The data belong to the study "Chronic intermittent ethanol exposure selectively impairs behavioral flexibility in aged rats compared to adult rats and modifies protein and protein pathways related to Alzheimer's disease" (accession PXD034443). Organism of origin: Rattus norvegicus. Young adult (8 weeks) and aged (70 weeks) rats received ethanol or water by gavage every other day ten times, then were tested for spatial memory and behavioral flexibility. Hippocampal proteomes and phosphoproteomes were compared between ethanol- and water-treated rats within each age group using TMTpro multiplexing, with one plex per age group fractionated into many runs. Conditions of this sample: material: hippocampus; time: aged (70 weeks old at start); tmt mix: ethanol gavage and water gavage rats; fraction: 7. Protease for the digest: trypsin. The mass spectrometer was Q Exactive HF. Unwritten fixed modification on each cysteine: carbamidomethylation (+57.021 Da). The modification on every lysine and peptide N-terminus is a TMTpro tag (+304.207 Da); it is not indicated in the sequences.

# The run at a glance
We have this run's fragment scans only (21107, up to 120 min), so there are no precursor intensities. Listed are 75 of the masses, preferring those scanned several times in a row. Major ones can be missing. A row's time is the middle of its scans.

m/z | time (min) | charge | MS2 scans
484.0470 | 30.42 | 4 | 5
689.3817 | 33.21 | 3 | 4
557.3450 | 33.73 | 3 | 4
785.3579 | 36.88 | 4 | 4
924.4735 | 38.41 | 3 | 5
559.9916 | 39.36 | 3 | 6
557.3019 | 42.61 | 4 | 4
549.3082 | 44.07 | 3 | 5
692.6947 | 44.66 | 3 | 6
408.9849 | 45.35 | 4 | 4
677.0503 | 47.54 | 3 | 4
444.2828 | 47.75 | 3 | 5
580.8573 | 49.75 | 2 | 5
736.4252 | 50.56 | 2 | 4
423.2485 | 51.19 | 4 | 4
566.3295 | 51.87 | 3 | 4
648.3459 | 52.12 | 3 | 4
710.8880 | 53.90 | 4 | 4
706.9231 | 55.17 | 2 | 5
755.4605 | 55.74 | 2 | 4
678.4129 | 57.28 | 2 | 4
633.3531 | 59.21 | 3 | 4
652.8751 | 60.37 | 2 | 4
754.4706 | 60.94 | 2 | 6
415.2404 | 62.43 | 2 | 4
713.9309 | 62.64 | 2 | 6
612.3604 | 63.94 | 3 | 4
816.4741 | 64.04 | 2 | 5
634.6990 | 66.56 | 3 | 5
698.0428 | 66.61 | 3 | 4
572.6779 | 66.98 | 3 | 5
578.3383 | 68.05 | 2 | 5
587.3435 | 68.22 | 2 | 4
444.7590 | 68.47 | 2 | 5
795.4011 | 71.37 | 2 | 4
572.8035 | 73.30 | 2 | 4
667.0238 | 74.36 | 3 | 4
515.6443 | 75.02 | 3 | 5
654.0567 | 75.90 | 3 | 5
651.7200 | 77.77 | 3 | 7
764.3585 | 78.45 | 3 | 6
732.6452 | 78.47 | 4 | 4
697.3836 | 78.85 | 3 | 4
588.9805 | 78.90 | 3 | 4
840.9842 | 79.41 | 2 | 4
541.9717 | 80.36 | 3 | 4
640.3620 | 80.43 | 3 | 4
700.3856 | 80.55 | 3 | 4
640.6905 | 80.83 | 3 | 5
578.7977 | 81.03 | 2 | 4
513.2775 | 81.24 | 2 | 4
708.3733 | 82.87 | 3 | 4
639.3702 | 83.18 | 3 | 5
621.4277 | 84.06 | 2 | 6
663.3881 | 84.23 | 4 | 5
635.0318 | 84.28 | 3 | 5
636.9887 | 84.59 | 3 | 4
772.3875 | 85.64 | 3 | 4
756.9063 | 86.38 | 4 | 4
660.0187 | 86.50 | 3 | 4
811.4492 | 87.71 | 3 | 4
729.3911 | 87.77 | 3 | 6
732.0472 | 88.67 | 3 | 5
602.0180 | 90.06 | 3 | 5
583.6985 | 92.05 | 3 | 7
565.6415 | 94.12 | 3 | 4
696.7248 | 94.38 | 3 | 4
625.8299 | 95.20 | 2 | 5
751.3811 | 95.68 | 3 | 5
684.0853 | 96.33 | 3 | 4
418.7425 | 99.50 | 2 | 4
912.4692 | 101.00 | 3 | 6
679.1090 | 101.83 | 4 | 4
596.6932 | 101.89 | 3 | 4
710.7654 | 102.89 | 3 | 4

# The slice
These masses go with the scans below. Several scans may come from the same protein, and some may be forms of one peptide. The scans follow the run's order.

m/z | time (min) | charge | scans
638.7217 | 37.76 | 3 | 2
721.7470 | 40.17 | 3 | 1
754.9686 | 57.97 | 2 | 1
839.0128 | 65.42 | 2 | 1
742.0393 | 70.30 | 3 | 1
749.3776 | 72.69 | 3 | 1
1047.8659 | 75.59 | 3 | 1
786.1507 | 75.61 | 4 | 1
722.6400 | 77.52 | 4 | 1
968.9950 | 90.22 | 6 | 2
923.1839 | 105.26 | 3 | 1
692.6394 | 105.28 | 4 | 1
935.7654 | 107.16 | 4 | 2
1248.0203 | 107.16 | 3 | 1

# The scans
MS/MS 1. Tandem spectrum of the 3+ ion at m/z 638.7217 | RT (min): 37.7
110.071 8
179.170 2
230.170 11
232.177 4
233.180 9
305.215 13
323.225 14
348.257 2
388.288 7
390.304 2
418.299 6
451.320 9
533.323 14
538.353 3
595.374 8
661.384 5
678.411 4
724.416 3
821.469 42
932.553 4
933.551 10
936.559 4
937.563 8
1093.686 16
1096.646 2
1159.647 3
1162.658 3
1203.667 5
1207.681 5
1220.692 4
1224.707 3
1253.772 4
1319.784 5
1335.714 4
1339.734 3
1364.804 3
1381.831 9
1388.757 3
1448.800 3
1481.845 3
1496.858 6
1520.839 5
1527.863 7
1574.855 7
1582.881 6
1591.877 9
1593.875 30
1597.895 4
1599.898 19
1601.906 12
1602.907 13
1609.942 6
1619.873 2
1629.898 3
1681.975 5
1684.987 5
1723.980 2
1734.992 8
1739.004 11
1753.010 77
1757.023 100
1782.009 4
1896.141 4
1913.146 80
Assigned peaks: tag ion = 305.215; a1 = 390.304; b1 = 418.299; y1 = 451.320; b2 = 533.323; y2 = 538.353; y3 = 595.374; b3 = 661.384; y4 = 724.416; y5 = 821.469; b4 = 1093.686; y6 = 1253.772; b6 = 1319.784; y7-NH3 = 1364.804; y7 = 1381.831; y8 = 1496.858
Best match: LDQKPEGSK
Probability correct: 99%
Source protein: Histone deacetylase complex subunit SAP30L (Sap30l, D3ZJK3)

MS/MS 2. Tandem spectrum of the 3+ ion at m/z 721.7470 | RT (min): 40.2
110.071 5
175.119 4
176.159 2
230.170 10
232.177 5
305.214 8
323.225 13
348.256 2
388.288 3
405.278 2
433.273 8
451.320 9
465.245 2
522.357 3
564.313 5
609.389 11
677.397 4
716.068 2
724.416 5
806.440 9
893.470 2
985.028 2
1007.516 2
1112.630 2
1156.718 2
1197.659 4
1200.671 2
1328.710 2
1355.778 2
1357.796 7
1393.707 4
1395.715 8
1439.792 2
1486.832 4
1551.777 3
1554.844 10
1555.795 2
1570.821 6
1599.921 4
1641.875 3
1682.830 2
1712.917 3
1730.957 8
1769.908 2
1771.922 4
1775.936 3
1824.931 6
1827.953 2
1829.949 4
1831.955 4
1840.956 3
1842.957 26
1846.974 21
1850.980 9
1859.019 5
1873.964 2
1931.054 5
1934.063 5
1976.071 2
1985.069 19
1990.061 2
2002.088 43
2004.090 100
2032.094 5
Assigned peaks: tag ion = 305.214; a1 = 405.278; b1 = 433.273; y1 = 451.320; y2 = 522.357; b2 = 564.313; y3 = 609.389; b3 = 677.397; p-NH3+++ = 716.068; y4 = 724.416; b4 = 806.440; b5 = 893.470; b6 = 1007.516; y5 = 1156.718; y7 = 1357.796; y8 = 1486.832; b8 = 1554.844; y9 = 1599.921; b9 = 1641.875; b10 = 1712.917; y10 = 1730.957
Best match: QMLESNKDSAK
Probability correct: 99%
Source protein: AP-3 complex subunit beta (Ap3b1, A0ABK0LIE5)

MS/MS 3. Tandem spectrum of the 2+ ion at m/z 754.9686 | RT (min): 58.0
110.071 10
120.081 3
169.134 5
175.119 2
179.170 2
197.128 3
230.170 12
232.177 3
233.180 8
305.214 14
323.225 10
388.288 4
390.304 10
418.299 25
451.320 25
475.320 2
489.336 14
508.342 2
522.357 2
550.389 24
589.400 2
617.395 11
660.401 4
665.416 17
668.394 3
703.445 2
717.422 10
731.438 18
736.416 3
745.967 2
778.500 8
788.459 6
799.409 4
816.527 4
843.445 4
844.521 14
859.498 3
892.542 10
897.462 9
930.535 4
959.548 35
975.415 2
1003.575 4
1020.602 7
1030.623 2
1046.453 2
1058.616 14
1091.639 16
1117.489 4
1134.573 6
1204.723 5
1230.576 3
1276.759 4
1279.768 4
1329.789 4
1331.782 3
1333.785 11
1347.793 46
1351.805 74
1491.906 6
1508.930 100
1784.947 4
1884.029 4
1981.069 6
Assigned peaks: tag ion = 305.214; a1 = 390.304; b1 = 418.299; y1 = 451.320; b2 = 489.336; y2 = 550.389; a3 = 589.400; b3 = 617.395; y3 = 665.416; a4 = 703.445; b4 = 731.438; p-H2O++ = 745.967; y4 = 778.500; a5 = 816.527; b5 = 844.521; y5 = 892.542; b6 = 959.548; y6-NH3 = 1003.575; y6 = 1020.602; a7 = 1030.623; b7 = 1058.616; y7 = 1091.639; p = 1508.930
Best match: LAQNIDVK
Probability correct: 99%
Source protein: Ubiquitin associated and SH3 domain containing, B (Ubash3b, A0A8I5YC04)

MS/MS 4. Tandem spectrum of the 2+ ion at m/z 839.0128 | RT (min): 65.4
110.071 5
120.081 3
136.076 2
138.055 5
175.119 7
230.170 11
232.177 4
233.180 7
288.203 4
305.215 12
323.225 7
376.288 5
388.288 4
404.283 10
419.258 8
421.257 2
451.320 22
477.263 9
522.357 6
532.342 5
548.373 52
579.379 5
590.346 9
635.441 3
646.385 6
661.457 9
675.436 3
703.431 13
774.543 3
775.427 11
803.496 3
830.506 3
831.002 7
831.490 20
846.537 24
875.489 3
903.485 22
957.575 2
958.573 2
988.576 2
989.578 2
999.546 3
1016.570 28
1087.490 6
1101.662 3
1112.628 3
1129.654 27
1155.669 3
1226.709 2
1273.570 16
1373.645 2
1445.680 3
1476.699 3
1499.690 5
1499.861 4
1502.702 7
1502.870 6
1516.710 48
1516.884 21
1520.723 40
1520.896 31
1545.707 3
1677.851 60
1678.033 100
Assigned peaks: tag ion = 305.215; b1 = 419.258; y1 = 451.320; b2 = 532.342; y2 = 548.373; b3 = 646.385; y3 = 661.457; y4 = 774.543; b4 = 775.427; p-NH3++ = 830.506; a5 = 875.489; b5 = 903.485; a6 = 988.576; a6 13C = 989.578; b6-NH3 = 999.546; b6 = 1016.570; a7 = 1101.662; b7-NH3 = 1112.628; b7 = 1129.654; b8 = 1226.709
Best match: NLNEQLLPK
Probability correct: 99%
Source protein: NCK associated protein 1 like (Nckap1l, A0ABK0L3V1)

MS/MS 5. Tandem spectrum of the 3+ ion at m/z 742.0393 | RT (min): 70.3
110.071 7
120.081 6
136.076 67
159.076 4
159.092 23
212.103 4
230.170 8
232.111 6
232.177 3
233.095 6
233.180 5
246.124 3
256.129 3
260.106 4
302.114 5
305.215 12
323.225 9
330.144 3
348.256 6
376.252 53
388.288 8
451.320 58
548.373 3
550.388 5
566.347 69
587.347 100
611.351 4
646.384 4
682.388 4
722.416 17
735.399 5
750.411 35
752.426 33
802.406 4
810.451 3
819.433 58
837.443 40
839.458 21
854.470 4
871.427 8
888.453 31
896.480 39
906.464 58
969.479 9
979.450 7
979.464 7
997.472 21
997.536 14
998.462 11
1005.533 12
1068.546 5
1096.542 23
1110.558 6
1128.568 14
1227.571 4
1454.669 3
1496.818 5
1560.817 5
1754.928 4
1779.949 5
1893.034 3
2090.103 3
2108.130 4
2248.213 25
Assigned peaks: imm(Y) = 136.076; TG internal = 159.076; imm(W) = 159.092; PN internal = 212.103; CV-CO internal = 232.111; MT internal = 233.095; CV internal = 260.106; WD internal = 302.114; tag ion = 305.215; a1 = 348.256; b1 = 376.252; y1 = 451.320; y2 = 566.347; b3 = 587.347; a4 = 722.416; y3-NH3 = 735.399; b4 = 750.411; y3 = 752.426; b5-H2O = 819.433; b5 = 837.443; y4 = 839.458; y5 = 896.480; a6 = 969.479; b6-H2O = 979.464; b6 = 997.472; y6 = 997.536; a7 = 1068.546; b7 = 1096.542; y7-H2O = 1110.558; y7 = 1128.568; b11-H2O = 1454.669
Best match: APNYSCVMTGSWDK
Probability correct: 99%
Source protein: mRNA export factor (Rae1, Q3SWS8)

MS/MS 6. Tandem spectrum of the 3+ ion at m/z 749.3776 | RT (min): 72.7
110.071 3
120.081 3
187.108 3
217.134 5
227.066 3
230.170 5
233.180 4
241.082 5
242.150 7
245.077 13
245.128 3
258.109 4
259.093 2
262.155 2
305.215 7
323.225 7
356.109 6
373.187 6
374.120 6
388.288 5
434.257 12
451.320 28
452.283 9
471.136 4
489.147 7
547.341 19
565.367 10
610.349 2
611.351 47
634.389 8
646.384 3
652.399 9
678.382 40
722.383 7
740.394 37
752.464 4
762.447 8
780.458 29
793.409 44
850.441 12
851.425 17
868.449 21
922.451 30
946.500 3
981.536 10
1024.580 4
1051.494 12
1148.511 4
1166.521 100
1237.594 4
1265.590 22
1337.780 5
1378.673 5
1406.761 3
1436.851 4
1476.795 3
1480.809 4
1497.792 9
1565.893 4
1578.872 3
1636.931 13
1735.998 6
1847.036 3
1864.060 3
Assigned peaks: DE-H2O internal = 227.066; EE-H2O internal = 241.082; LQ internal = 242.150; DE internal = 245.077; QE internal = 258.109; EE internal = 259.093; tag ion = 305.215; DEE-H2O internal = 356.109; DEE internal = 374.120; b1 = 434.257; y1 = 451.320; DEED internal = 489.147; b2 = 547.341; y2 = 611.351; b3 = 678.382; y3-H2O = 722.383; y3 = 740.394; b4 = 793.409; y4-H2O = 850.441; y4-NH3 = 851.425; y4 = 868.449; b5 = 922.451; y5 = 981.536; b6 = 1051.494; b7-H2O = 1148.511; b7 = 1166.521; a8 = 1237.594; b8 = 1265.590; b9 = 1378.673
Best match: ELMDEEDVLQECK
Probability correct: 99%
Source protein: Protein phosphatase 6, regulatory subunit 3 (Ppp6r3, A0ABK0LZ23)

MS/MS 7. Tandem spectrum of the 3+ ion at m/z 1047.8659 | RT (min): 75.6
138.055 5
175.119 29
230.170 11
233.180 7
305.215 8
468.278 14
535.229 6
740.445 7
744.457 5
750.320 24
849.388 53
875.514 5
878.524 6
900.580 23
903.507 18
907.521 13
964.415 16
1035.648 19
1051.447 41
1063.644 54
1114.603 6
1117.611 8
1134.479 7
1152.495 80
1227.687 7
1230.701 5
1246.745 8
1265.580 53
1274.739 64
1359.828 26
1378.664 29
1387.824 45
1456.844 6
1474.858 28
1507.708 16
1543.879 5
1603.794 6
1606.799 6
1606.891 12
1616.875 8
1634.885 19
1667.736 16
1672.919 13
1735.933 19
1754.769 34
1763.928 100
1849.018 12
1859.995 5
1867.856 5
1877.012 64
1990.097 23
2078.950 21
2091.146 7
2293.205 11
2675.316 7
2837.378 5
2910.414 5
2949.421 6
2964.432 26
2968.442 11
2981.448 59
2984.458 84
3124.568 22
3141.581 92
Assigned peaks: y1 = 175.119; tag ion = 305.215; b1 = 468.278; y4 = 535.229; y6 = 750.320; y7 = 849.388; b2 = 900.580; y8 = 964.415; a3 = 1035.648; y9 = 1051.447; b3 = 1063.644; y10-H2O = 1134.479; y10 = 1152.495; a5 = 1246.745; y11 = 1265.580; b5 = 1274.739; a6 = 1359.828; y12 = 1378.664; b6 = 1387.824; b7-H2O = 1456.844; b7 = 1474.858; y13 = 1507.708; a8 = 1606.891; b8-H2O = 1616.875; b8 = 1634.885; y14 = 1667.736; a9 = 1735.933; y15 = 1754.769; b9 = 1763.928; a10 = 1849.018; b10-NH3 = 1859.995; y16 = 1867.856; b10 = 1877.012; b11 = 1990.097; y18 = 2078.950; b12 = 2091.146; b14 = 2293.205; p = 3141.581
Best match: YKYPNISCELLTSDVSQMNDR
Probability correct: 99%
Source protein: Protein phosphatase 6, regulatory subunit 3 (Ppp6r3, A0ABK0LZ23)

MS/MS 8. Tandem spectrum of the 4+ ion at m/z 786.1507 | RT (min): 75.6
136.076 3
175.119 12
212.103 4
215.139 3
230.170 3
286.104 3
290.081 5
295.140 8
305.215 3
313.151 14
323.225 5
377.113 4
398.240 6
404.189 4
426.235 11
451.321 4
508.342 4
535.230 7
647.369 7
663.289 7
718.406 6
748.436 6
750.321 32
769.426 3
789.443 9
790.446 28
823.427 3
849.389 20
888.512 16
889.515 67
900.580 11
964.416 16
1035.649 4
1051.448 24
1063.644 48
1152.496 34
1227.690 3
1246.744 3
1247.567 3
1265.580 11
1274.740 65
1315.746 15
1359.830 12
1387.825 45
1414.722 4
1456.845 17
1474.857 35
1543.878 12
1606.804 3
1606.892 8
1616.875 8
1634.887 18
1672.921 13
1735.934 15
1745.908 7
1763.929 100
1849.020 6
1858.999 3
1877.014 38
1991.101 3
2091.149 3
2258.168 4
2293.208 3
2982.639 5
Same neutral mass as scan 7, in a different charge state and at about the same time. Shared peaks include scan 7's y1, y4, y6, y7, y8, y9, y10 and y11.
Assigned peaks: imm(Y) = 136.076; y1 = 175.119; PN internal = 212.103; LT internal = 215.139; CE internal = 290.081; tag ion = 305.215; SCE internal = 377.113; y3 = 404.189; y4 = 535.230; y5 = 663.289; y6 = 750.321; y7 = 849.389; b2 = 900.580; y8 = 964.416; a3 = 1035.649; y9 = 1051.448; b3 = 1063.644; y10 = 1152.496; a5 = 1246.744; y11-H2O = 1247.567; y11 = 1265.580; b5 = 1274.740; a6 = 1359.830; b6 = 1387.825; b7-H2O = 1456.845; b7 = 1474.857; a8 = 1606.892; b8-H2O = 1616.875; b8 = 1634.887; a9 = 1735.934; b9-H2O = 1745.908; b9 = 1763.929; a10 = 1849.020; b10-H2O = 1858.999; b10 = 1877.014; b12 = 2091.149; b14 = 2293.208
Best match: YKYPNISCELLTSDVSQMNDR
Probability correct: 99%
Source protein: Protein phosphatase 6, regulatory subunit 3 (Ppp6r3, A0ABK0LZ23)

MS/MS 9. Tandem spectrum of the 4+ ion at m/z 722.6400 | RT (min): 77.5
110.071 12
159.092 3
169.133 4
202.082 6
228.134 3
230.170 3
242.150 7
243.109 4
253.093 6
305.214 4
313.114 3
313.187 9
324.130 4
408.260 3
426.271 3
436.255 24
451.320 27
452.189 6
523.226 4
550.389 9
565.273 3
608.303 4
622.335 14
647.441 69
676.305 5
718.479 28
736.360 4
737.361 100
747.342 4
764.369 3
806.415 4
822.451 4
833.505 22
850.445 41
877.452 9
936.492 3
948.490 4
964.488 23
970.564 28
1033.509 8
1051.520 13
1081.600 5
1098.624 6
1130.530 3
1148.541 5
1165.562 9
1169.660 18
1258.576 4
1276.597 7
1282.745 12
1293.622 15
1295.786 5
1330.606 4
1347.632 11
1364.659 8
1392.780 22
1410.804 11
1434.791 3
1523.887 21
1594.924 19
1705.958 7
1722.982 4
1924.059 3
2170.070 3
Assigned peaks: imm(H) = 110.071; imm(W) = 159.092; NS internal = 202.082; LN internal = 228.134; IQ internal = 242.150; NQ internal = 243.109; HD internal = 253.093; tag ion = 305.214; QAI internal = 313.187; HDA internal = 324.130; a1 = 408.260; AIQI internal = 426.271; b1 = 436.255; y1 = 451.320; AQHD internal = 452.189; y2 = 550.389; b2 = 622.335; y3 = 647.441; y4 = 718.479; b3 = 737.361; a4 = 822.451; y5 = 833.505; b4 = 850.445; a5 = 936.492; b5 = 964.488; y6 = 970.564; b6-H2O = 1033.509; b6 = 1051.520; y7-NH3 = 1081.600; y7 = 1098.624; b7-NH3 = 1148.541; b7 = 1165.562; y8 = 1169.660; b8-NH3 = 1276.597; y9 = 1282.745; b8 = 1293.622; b9-NH3 = 1347.632; b9 = 1364.659; y10-H2O = 1392.780; y10 = 1410.804; y11 = 1523.887; y12 = 1594.924; y13-NH3 = 1705.958; y13 = 1722.982; y15 = 1924.059; b16 = 2170.070
Best match: MWDLNSNQAIQIAQHDAPVK
Probability correct: 99%
Source protein: mRNA export factor (Rae1, Q3SWS8)

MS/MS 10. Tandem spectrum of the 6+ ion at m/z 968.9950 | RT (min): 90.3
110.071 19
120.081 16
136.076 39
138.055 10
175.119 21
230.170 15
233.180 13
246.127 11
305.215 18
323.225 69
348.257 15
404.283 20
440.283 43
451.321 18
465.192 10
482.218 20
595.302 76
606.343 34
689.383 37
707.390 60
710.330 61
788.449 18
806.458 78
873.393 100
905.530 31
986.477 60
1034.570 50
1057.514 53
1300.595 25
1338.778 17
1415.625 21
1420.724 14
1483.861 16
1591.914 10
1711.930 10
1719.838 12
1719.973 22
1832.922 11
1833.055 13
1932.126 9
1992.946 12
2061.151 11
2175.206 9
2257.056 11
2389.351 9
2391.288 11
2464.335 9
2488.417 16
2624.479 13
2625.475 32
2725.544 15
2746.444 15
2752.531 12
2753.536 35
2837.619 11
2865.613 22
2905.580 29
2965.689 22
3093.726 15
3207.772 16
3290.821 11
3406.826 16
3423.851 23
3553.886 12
Assigned peaks: no ion series assigned
Best match: no reliable match

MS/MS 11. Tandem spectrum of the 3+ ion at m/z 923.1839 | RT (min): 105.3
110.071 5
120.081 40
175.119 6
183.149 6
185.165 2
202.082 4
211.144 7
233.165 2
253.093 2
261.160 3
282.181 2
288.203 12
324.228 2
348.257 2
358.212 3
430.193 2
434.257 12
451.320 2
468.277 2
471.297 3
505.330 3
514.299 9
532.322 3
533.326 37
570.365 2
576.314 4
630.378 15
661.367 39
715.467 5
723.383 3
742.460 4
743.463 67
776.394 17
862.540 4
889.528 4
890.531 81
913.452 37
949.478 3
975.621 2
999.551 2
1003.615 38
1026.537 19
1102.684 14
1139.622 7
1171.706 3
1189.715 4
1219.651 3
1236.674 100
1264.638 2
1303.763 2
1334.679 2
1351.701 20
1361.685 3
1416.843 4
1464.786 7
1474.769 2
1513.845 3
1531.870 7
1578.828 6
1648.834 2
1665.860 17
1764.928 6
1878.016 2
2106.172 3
Assigned peaks: imm(H) = 110.071; imm(F) = 120.081; y1 = 175.119; PI-CO internal = 183.149; SN internal = 202.082; PI internal = 211.144; IF-CO internal = 233.165; HD internal = 253.093; IF internal = 261.160; y2 = 288.203; PLL internal = 324.228; PIF internal = 358.212; SNLD internal = 430.193; b1 = 434.257; PIFL internal = 471.297; a2 = 505.330; y4 = 514.299; b2 = 533.326; PIFLV internal = 570.365; PLLHD internal = 576.314; b3 = 630.378; y5 = 661.367; a4 = 715.467; PLLHDF internal = 723.383; b4 = 743.463; y6 = 776.394; a5 = 862.540; b5 = 890.531; y7 = 913.452; a6 = 975.621; b6 = 1003.615; y8 = 1026.537; b7 = 1102.684; y9 = 1139.622; b8-H2O = 1171.706; b8 = 1189.715; y10-NH3 = 1219.651; y10 = 1236.674; b9 = 1303.763; y11-NH3 = 1334.679; y11 = 1351.701; b10 = 1416.843; y12 = 1464.786; b11 = 1531.870; y13 = 1578.828; y14-NH3 = 1648.834; y14 = 1665.860; y15 = 1764.928; y16 = 1878.016
Best match: EVPIFLVSNLDPLLHDFPELR
Probability correct: 99%
Source protein: Immunity-related GTPase family M protein (Irgm, Q6AYC2)

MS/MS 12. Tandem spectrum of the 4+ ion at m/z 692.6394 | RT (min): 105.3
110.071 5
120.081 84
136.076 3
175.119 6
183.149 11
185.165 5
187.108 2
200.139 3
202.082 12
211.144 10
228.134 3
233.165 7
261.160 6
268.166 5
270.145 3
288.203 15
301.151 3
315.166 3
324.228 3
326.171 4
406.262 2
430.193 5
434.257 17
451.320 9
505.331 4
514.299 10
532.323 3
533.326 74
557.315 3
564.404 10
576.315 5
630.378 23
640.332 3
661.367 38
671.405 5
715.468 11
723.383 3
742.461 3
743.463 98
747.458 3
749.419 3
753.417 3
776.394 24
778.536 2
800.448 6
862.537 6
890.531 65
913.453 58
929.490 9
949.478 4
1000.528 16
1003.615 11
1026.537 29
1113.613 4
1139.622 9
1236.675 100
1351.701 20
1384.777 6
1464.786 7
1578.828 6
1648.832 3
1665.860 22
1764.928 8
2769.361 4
The same neutral mass as scan 11, at another charge and at about the same time. The peaks in common include scan 11's y8, y9, y10, y11, y12, y13, y14 and y15.
Assigned peaks: imm(H) = 110.071; imm(F) = 120.081; y1 = 175.119; PI-CO internal = 183.149; VS internal = 187.108; NL-CO internal = 200.139; SN internal = 202.082; PI internal = 211.144; NL internal = 228.134; IF-CO internal = 233.165; IF internal = 261.160; y2 = 288.203; VSN internal = 301.151; SNL internal = 315.166; PLL internal = 324.228; LDP internal = 326.171; a1 = 406.262; SNLD internal = 430.193; b1 = 434.257; a2 = 505.331; y4 = 514.299; b2 = 533.326; PLLHD internal = 576.315; b3 = 630.378; y5 = 661.367; a4 = 715.468; PLLHDF internal = 723.383; b4 = 743.463; y6 = 776.394; a5 = 862.537; b5 = 890.531; y7 = 913.453; b6 = 1003.615; y8 = 1026.537; y9 = 1139.622; y10 = 1236.675; y11 = 1351.701; y12 = 1464.786; y13 = 1578.828; y14-NH3 = 1648.832; y14 = 1665.860; y15 = 1764.928
Best match: EVPIFLVSNLDPLLHDFPELR
Probability correct: 99%
Source protein: Immunity-related GTPase family M protein (Irgm, Q6AYC2)

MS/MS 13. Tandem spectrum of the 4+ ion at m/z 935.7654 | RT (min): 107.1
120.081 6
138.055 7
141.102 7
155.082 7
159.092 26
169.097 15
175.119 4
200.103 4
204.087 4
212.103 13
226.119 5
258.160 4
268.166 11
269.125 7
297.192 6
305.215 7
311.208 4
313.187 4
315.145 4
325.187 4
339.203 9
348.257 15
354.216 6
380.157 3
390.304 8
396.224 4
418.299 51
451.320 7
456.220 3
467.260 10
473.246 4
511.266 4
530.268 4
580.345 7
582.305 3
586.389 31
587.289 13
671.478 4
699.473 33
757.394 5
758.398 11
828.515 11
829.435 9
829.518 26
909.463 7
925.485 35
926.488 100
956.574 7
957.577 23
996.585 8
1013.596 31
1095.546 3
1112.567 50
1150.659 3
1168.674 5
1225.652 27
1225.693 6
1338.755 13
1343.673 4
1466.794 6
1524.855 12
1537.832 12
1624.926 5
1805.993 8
Assigned peaks: imm(W) = 159.092; y1 = 175.119; GPG internal = 212.103; GAP internal = 226.119; PAV internal = 268.166; GPGG internal = 269.125; tag ion = 305.215; AQL internal = 313.187; WGA internal = 315.145; PGGL internal = 325.187; APAV internal = 339.203; a1 = 390.304; PAGLG internal = 396.224; b1 = 418.299; y5-NH3 = 456.220; PAVAQ internal = 467.260; y5 = 473.246; PGGLW internal = 511.266; y6 = 530.268; PAVAQL internal = 580.345; b3 = 586.389; y7 = 587.289; a4 = 671.478; b4 = 699.473; y9 = 757.394; b5 = 828.515; y11 = 925.485; b6 = 956.574; b7 = 1013.596
Best match: LPALEQGPGGLWVWGAPAVAQLLWPAGLGGPGGSR
Probability correct: 90%
Source protein: Valine--tRNA ligase (Vars1, Q04462)

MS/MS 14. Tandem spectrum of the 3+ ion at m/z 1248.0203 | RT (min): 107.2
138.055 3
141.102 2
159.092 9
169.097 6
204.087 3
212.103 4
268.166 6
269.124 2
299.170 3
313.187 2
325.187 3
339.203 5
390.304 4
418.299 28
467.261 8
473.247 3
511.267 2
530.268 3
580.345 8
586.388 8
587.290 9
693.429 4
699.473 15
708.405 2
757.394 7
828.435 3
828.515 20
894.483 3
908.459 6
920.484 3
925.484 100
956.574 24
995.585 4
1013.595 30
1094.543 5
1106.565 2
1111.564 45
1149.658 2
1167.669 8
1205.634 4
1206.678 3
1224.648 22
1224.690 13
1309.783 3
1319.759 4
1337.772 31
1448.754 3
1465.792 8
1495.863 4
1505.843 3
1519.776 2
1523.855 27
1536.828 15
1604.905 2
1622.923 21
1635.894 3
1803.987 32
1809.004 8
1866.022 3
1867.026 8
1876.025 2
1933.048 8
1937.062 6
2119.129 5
Assigned peaks: PA-CO internal = 141.102; imm(W) = 159.092; PA internal = 169.097; GPG internal = 212.103; PAV internal = 268.166; GPGG internal = 269.124; VAQ internal = 299.170; AQL internal = 313.187; PGGL internal = 325.187; APAV internal = 339.203; a1 = 390.304; b1 = 418.299; PAVAQ internal = 467.261; y5 = 473.247; PGGLW internal = 511.267; y6 = 530.268; PAVAQL internal = 580.345; b3 = 586.388; y7 = 587.290; b4 = 699.473; y9 = 757.394; y10 = 828.435; b5 = 828.515; y11-NH3 = 908.459; y11 = 925.484; b6 = 956.574; b7-H2O = 995.585; b7 = 1013.595; y12-NH3 = 1094.543; y12 = 1111.564; b9-H2O = 1149.658; b9 = 1167.669; b10-H2O = 1206.678; y13 = 1224.648; b10 = 1224.690; a11 = 1309.783; b11-H2O = 1319.759; b11 = 1337.772; y15-NH3 = 1448.754; y15 = 1465.792; a12 = 1495.863; b12-H2O = 1505.843; b12 = 1523.855; y16 = 1536.828; b13-H2O = 1604.905; b13 = 1622.923; y17 = 1635.894; y19 = 1803.987; b14 = 1809.004; b15 = 1866.022; b15 13C = 1867.026; b16 = 1937.062
Best match: LPALEQGPGGLWVWGAPAVAQLLWPAGLGGPGGSR with an M+2 precursor
Probability correct: 99%
Source protein: Valine--tRNA ligase (Vars1, Q04462)

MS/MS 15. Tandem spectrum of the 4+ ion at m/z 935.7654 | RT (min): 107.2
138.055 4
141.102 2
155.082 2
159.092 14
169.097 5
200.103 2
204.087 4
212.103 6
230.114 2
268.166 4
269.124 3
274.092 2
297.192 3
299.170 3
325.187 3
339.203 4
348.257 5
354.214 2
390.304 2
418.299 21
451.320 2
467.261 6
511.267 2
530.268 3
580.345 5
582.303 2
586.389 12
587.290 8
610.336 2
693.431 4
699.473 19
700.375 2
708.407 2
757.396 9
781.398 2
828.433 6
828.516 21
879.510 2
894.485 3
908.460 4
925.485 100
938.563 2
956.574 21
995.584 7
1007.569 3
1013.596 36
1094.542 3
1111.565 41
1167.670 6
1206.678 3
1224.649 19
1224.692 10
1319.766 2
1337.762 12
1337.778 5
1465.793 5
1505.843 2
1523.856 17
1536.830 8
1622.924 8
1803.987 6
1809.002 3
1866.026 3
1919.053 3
The same precursor as scan 13 and at about the same time. The peaks in common include scan 13's b4, b5, b6, b7, y6, y7, y9 and y11.
Assigned peaks: PA-CO internal = 141.102; GP internal = 155.082; imm(W) = 159.092; PA internal = 169.097; AQ internal = 200.103; GPG internal = 212.103; PAV internal = 268.166; GPGG internal = 269.124; VAQ internal = 299.170; PGGL internal = 325.187; APAV internal = 339.203; a1 = 390.304; b1 = 418.299; PAVAQ internal = 467.261; PGGLW internal = 511.267; y6 = 530.268; PAVAQL internal = 580.345; b3 = 586.389; y7 = 587.290; PGGLWV internal = 610.336; b4 = 699.473; y8 = 700.375; y9 = 757.396; y10 = 828.433; b5 = 828.516; y11-NH3 = 908.460; y11 = 925.485; b6-H2O = 938.563; b6 = 956.574; b7-H2O = 995.584; b7 = 1013.596; y12-NH3 = 1094.542; y12 = 1111.565; b9 = 1167.670; b10-H2O = 1206.678; y13 = 1224.649; b10 = 1224.692; b11-H2O = 1319.766; b11 = 1337.778; y15 = 1465.793; b12-H2O = 1505.843; b12 = 1523.856; y16 = 1536.830; b13 = 1622.924; y19 = 1803.987; b14 = 1809.002; b15 = 1866.026; b16-H2O = 1919.053
Best match: LPALEQGPGGLWVWGAPAVAQLLWPAGLGGPGGSR
Probability correct: 99%
Source protein: Valine--tRNA ligase (Vars1, Q04462)

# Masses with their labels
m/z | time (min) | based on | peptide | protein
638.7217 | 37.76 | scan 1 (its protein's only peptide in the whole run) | LDQKPEGSK | Sap30l (rests on one peptide)
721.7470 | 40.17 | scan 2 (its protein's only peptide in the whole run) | QMLESNKDSAK | Ap3b1 (rests on one peptide)
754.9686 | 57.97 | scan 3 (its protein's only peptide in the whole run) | LAQNIDVK | Ubash3b (rests on one peptide)
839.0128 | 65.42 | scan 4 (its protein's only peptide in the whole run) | NLNEQLLPK | Nckap1l (rests on one peptide)
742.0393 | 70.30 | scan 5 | APNYSCVMTGSWDK | Rae1
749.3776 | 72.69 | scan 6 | ELMDEEDVLQECK | Ppp6r3
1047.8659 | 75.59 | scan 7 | YKYPNISCELLTSDVSQMNDR | Ppp6r3
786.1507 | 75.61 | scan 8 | YKYPNISCELLTSDVSQMNDR | Ppp6r3
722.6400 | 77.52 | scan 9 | MWDLNSNQAIQIAQHDAPVK | Rae1
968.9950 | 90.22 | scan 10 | unlabelled | -
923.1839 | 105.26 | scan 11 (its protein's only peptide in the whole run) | EVPIFLVSNLDPLLHDFPELR | Irgm (rests on one peptide)
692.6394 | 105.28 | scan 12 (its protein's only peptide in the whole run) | EVPIFLVSNLDPLLHDFPELR | Irgm (rests on one peptide)
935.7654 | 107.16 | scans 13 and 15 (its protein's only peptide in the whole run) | LPALEQGPGGLWVWGAPAVAQLLWPAGLGGPGGSR | Vars1 (rests on one peptide)
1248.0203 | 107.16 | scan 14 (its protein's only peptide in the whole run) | LPALEQGPGGLWVWGAPAVAQLLWPAGLGGPGGSR with an M+2 precursor | Vars1 (rests on one peptide)

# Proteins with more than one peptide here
- Scans 5 and 9: 2 peptides of mRNA export factor (Rae1, Q3SWS8). These scans cover residues 112-131 and 138-151 of its 368 residues.
- Scans 6, 7 and 8: 2 peptides of Protein phosphatase 6, regulatory subunit 3 (Ppp6r3, A0ABK0LZ23). These scans cover residues 26-38 and 75-95 of its 879 residues.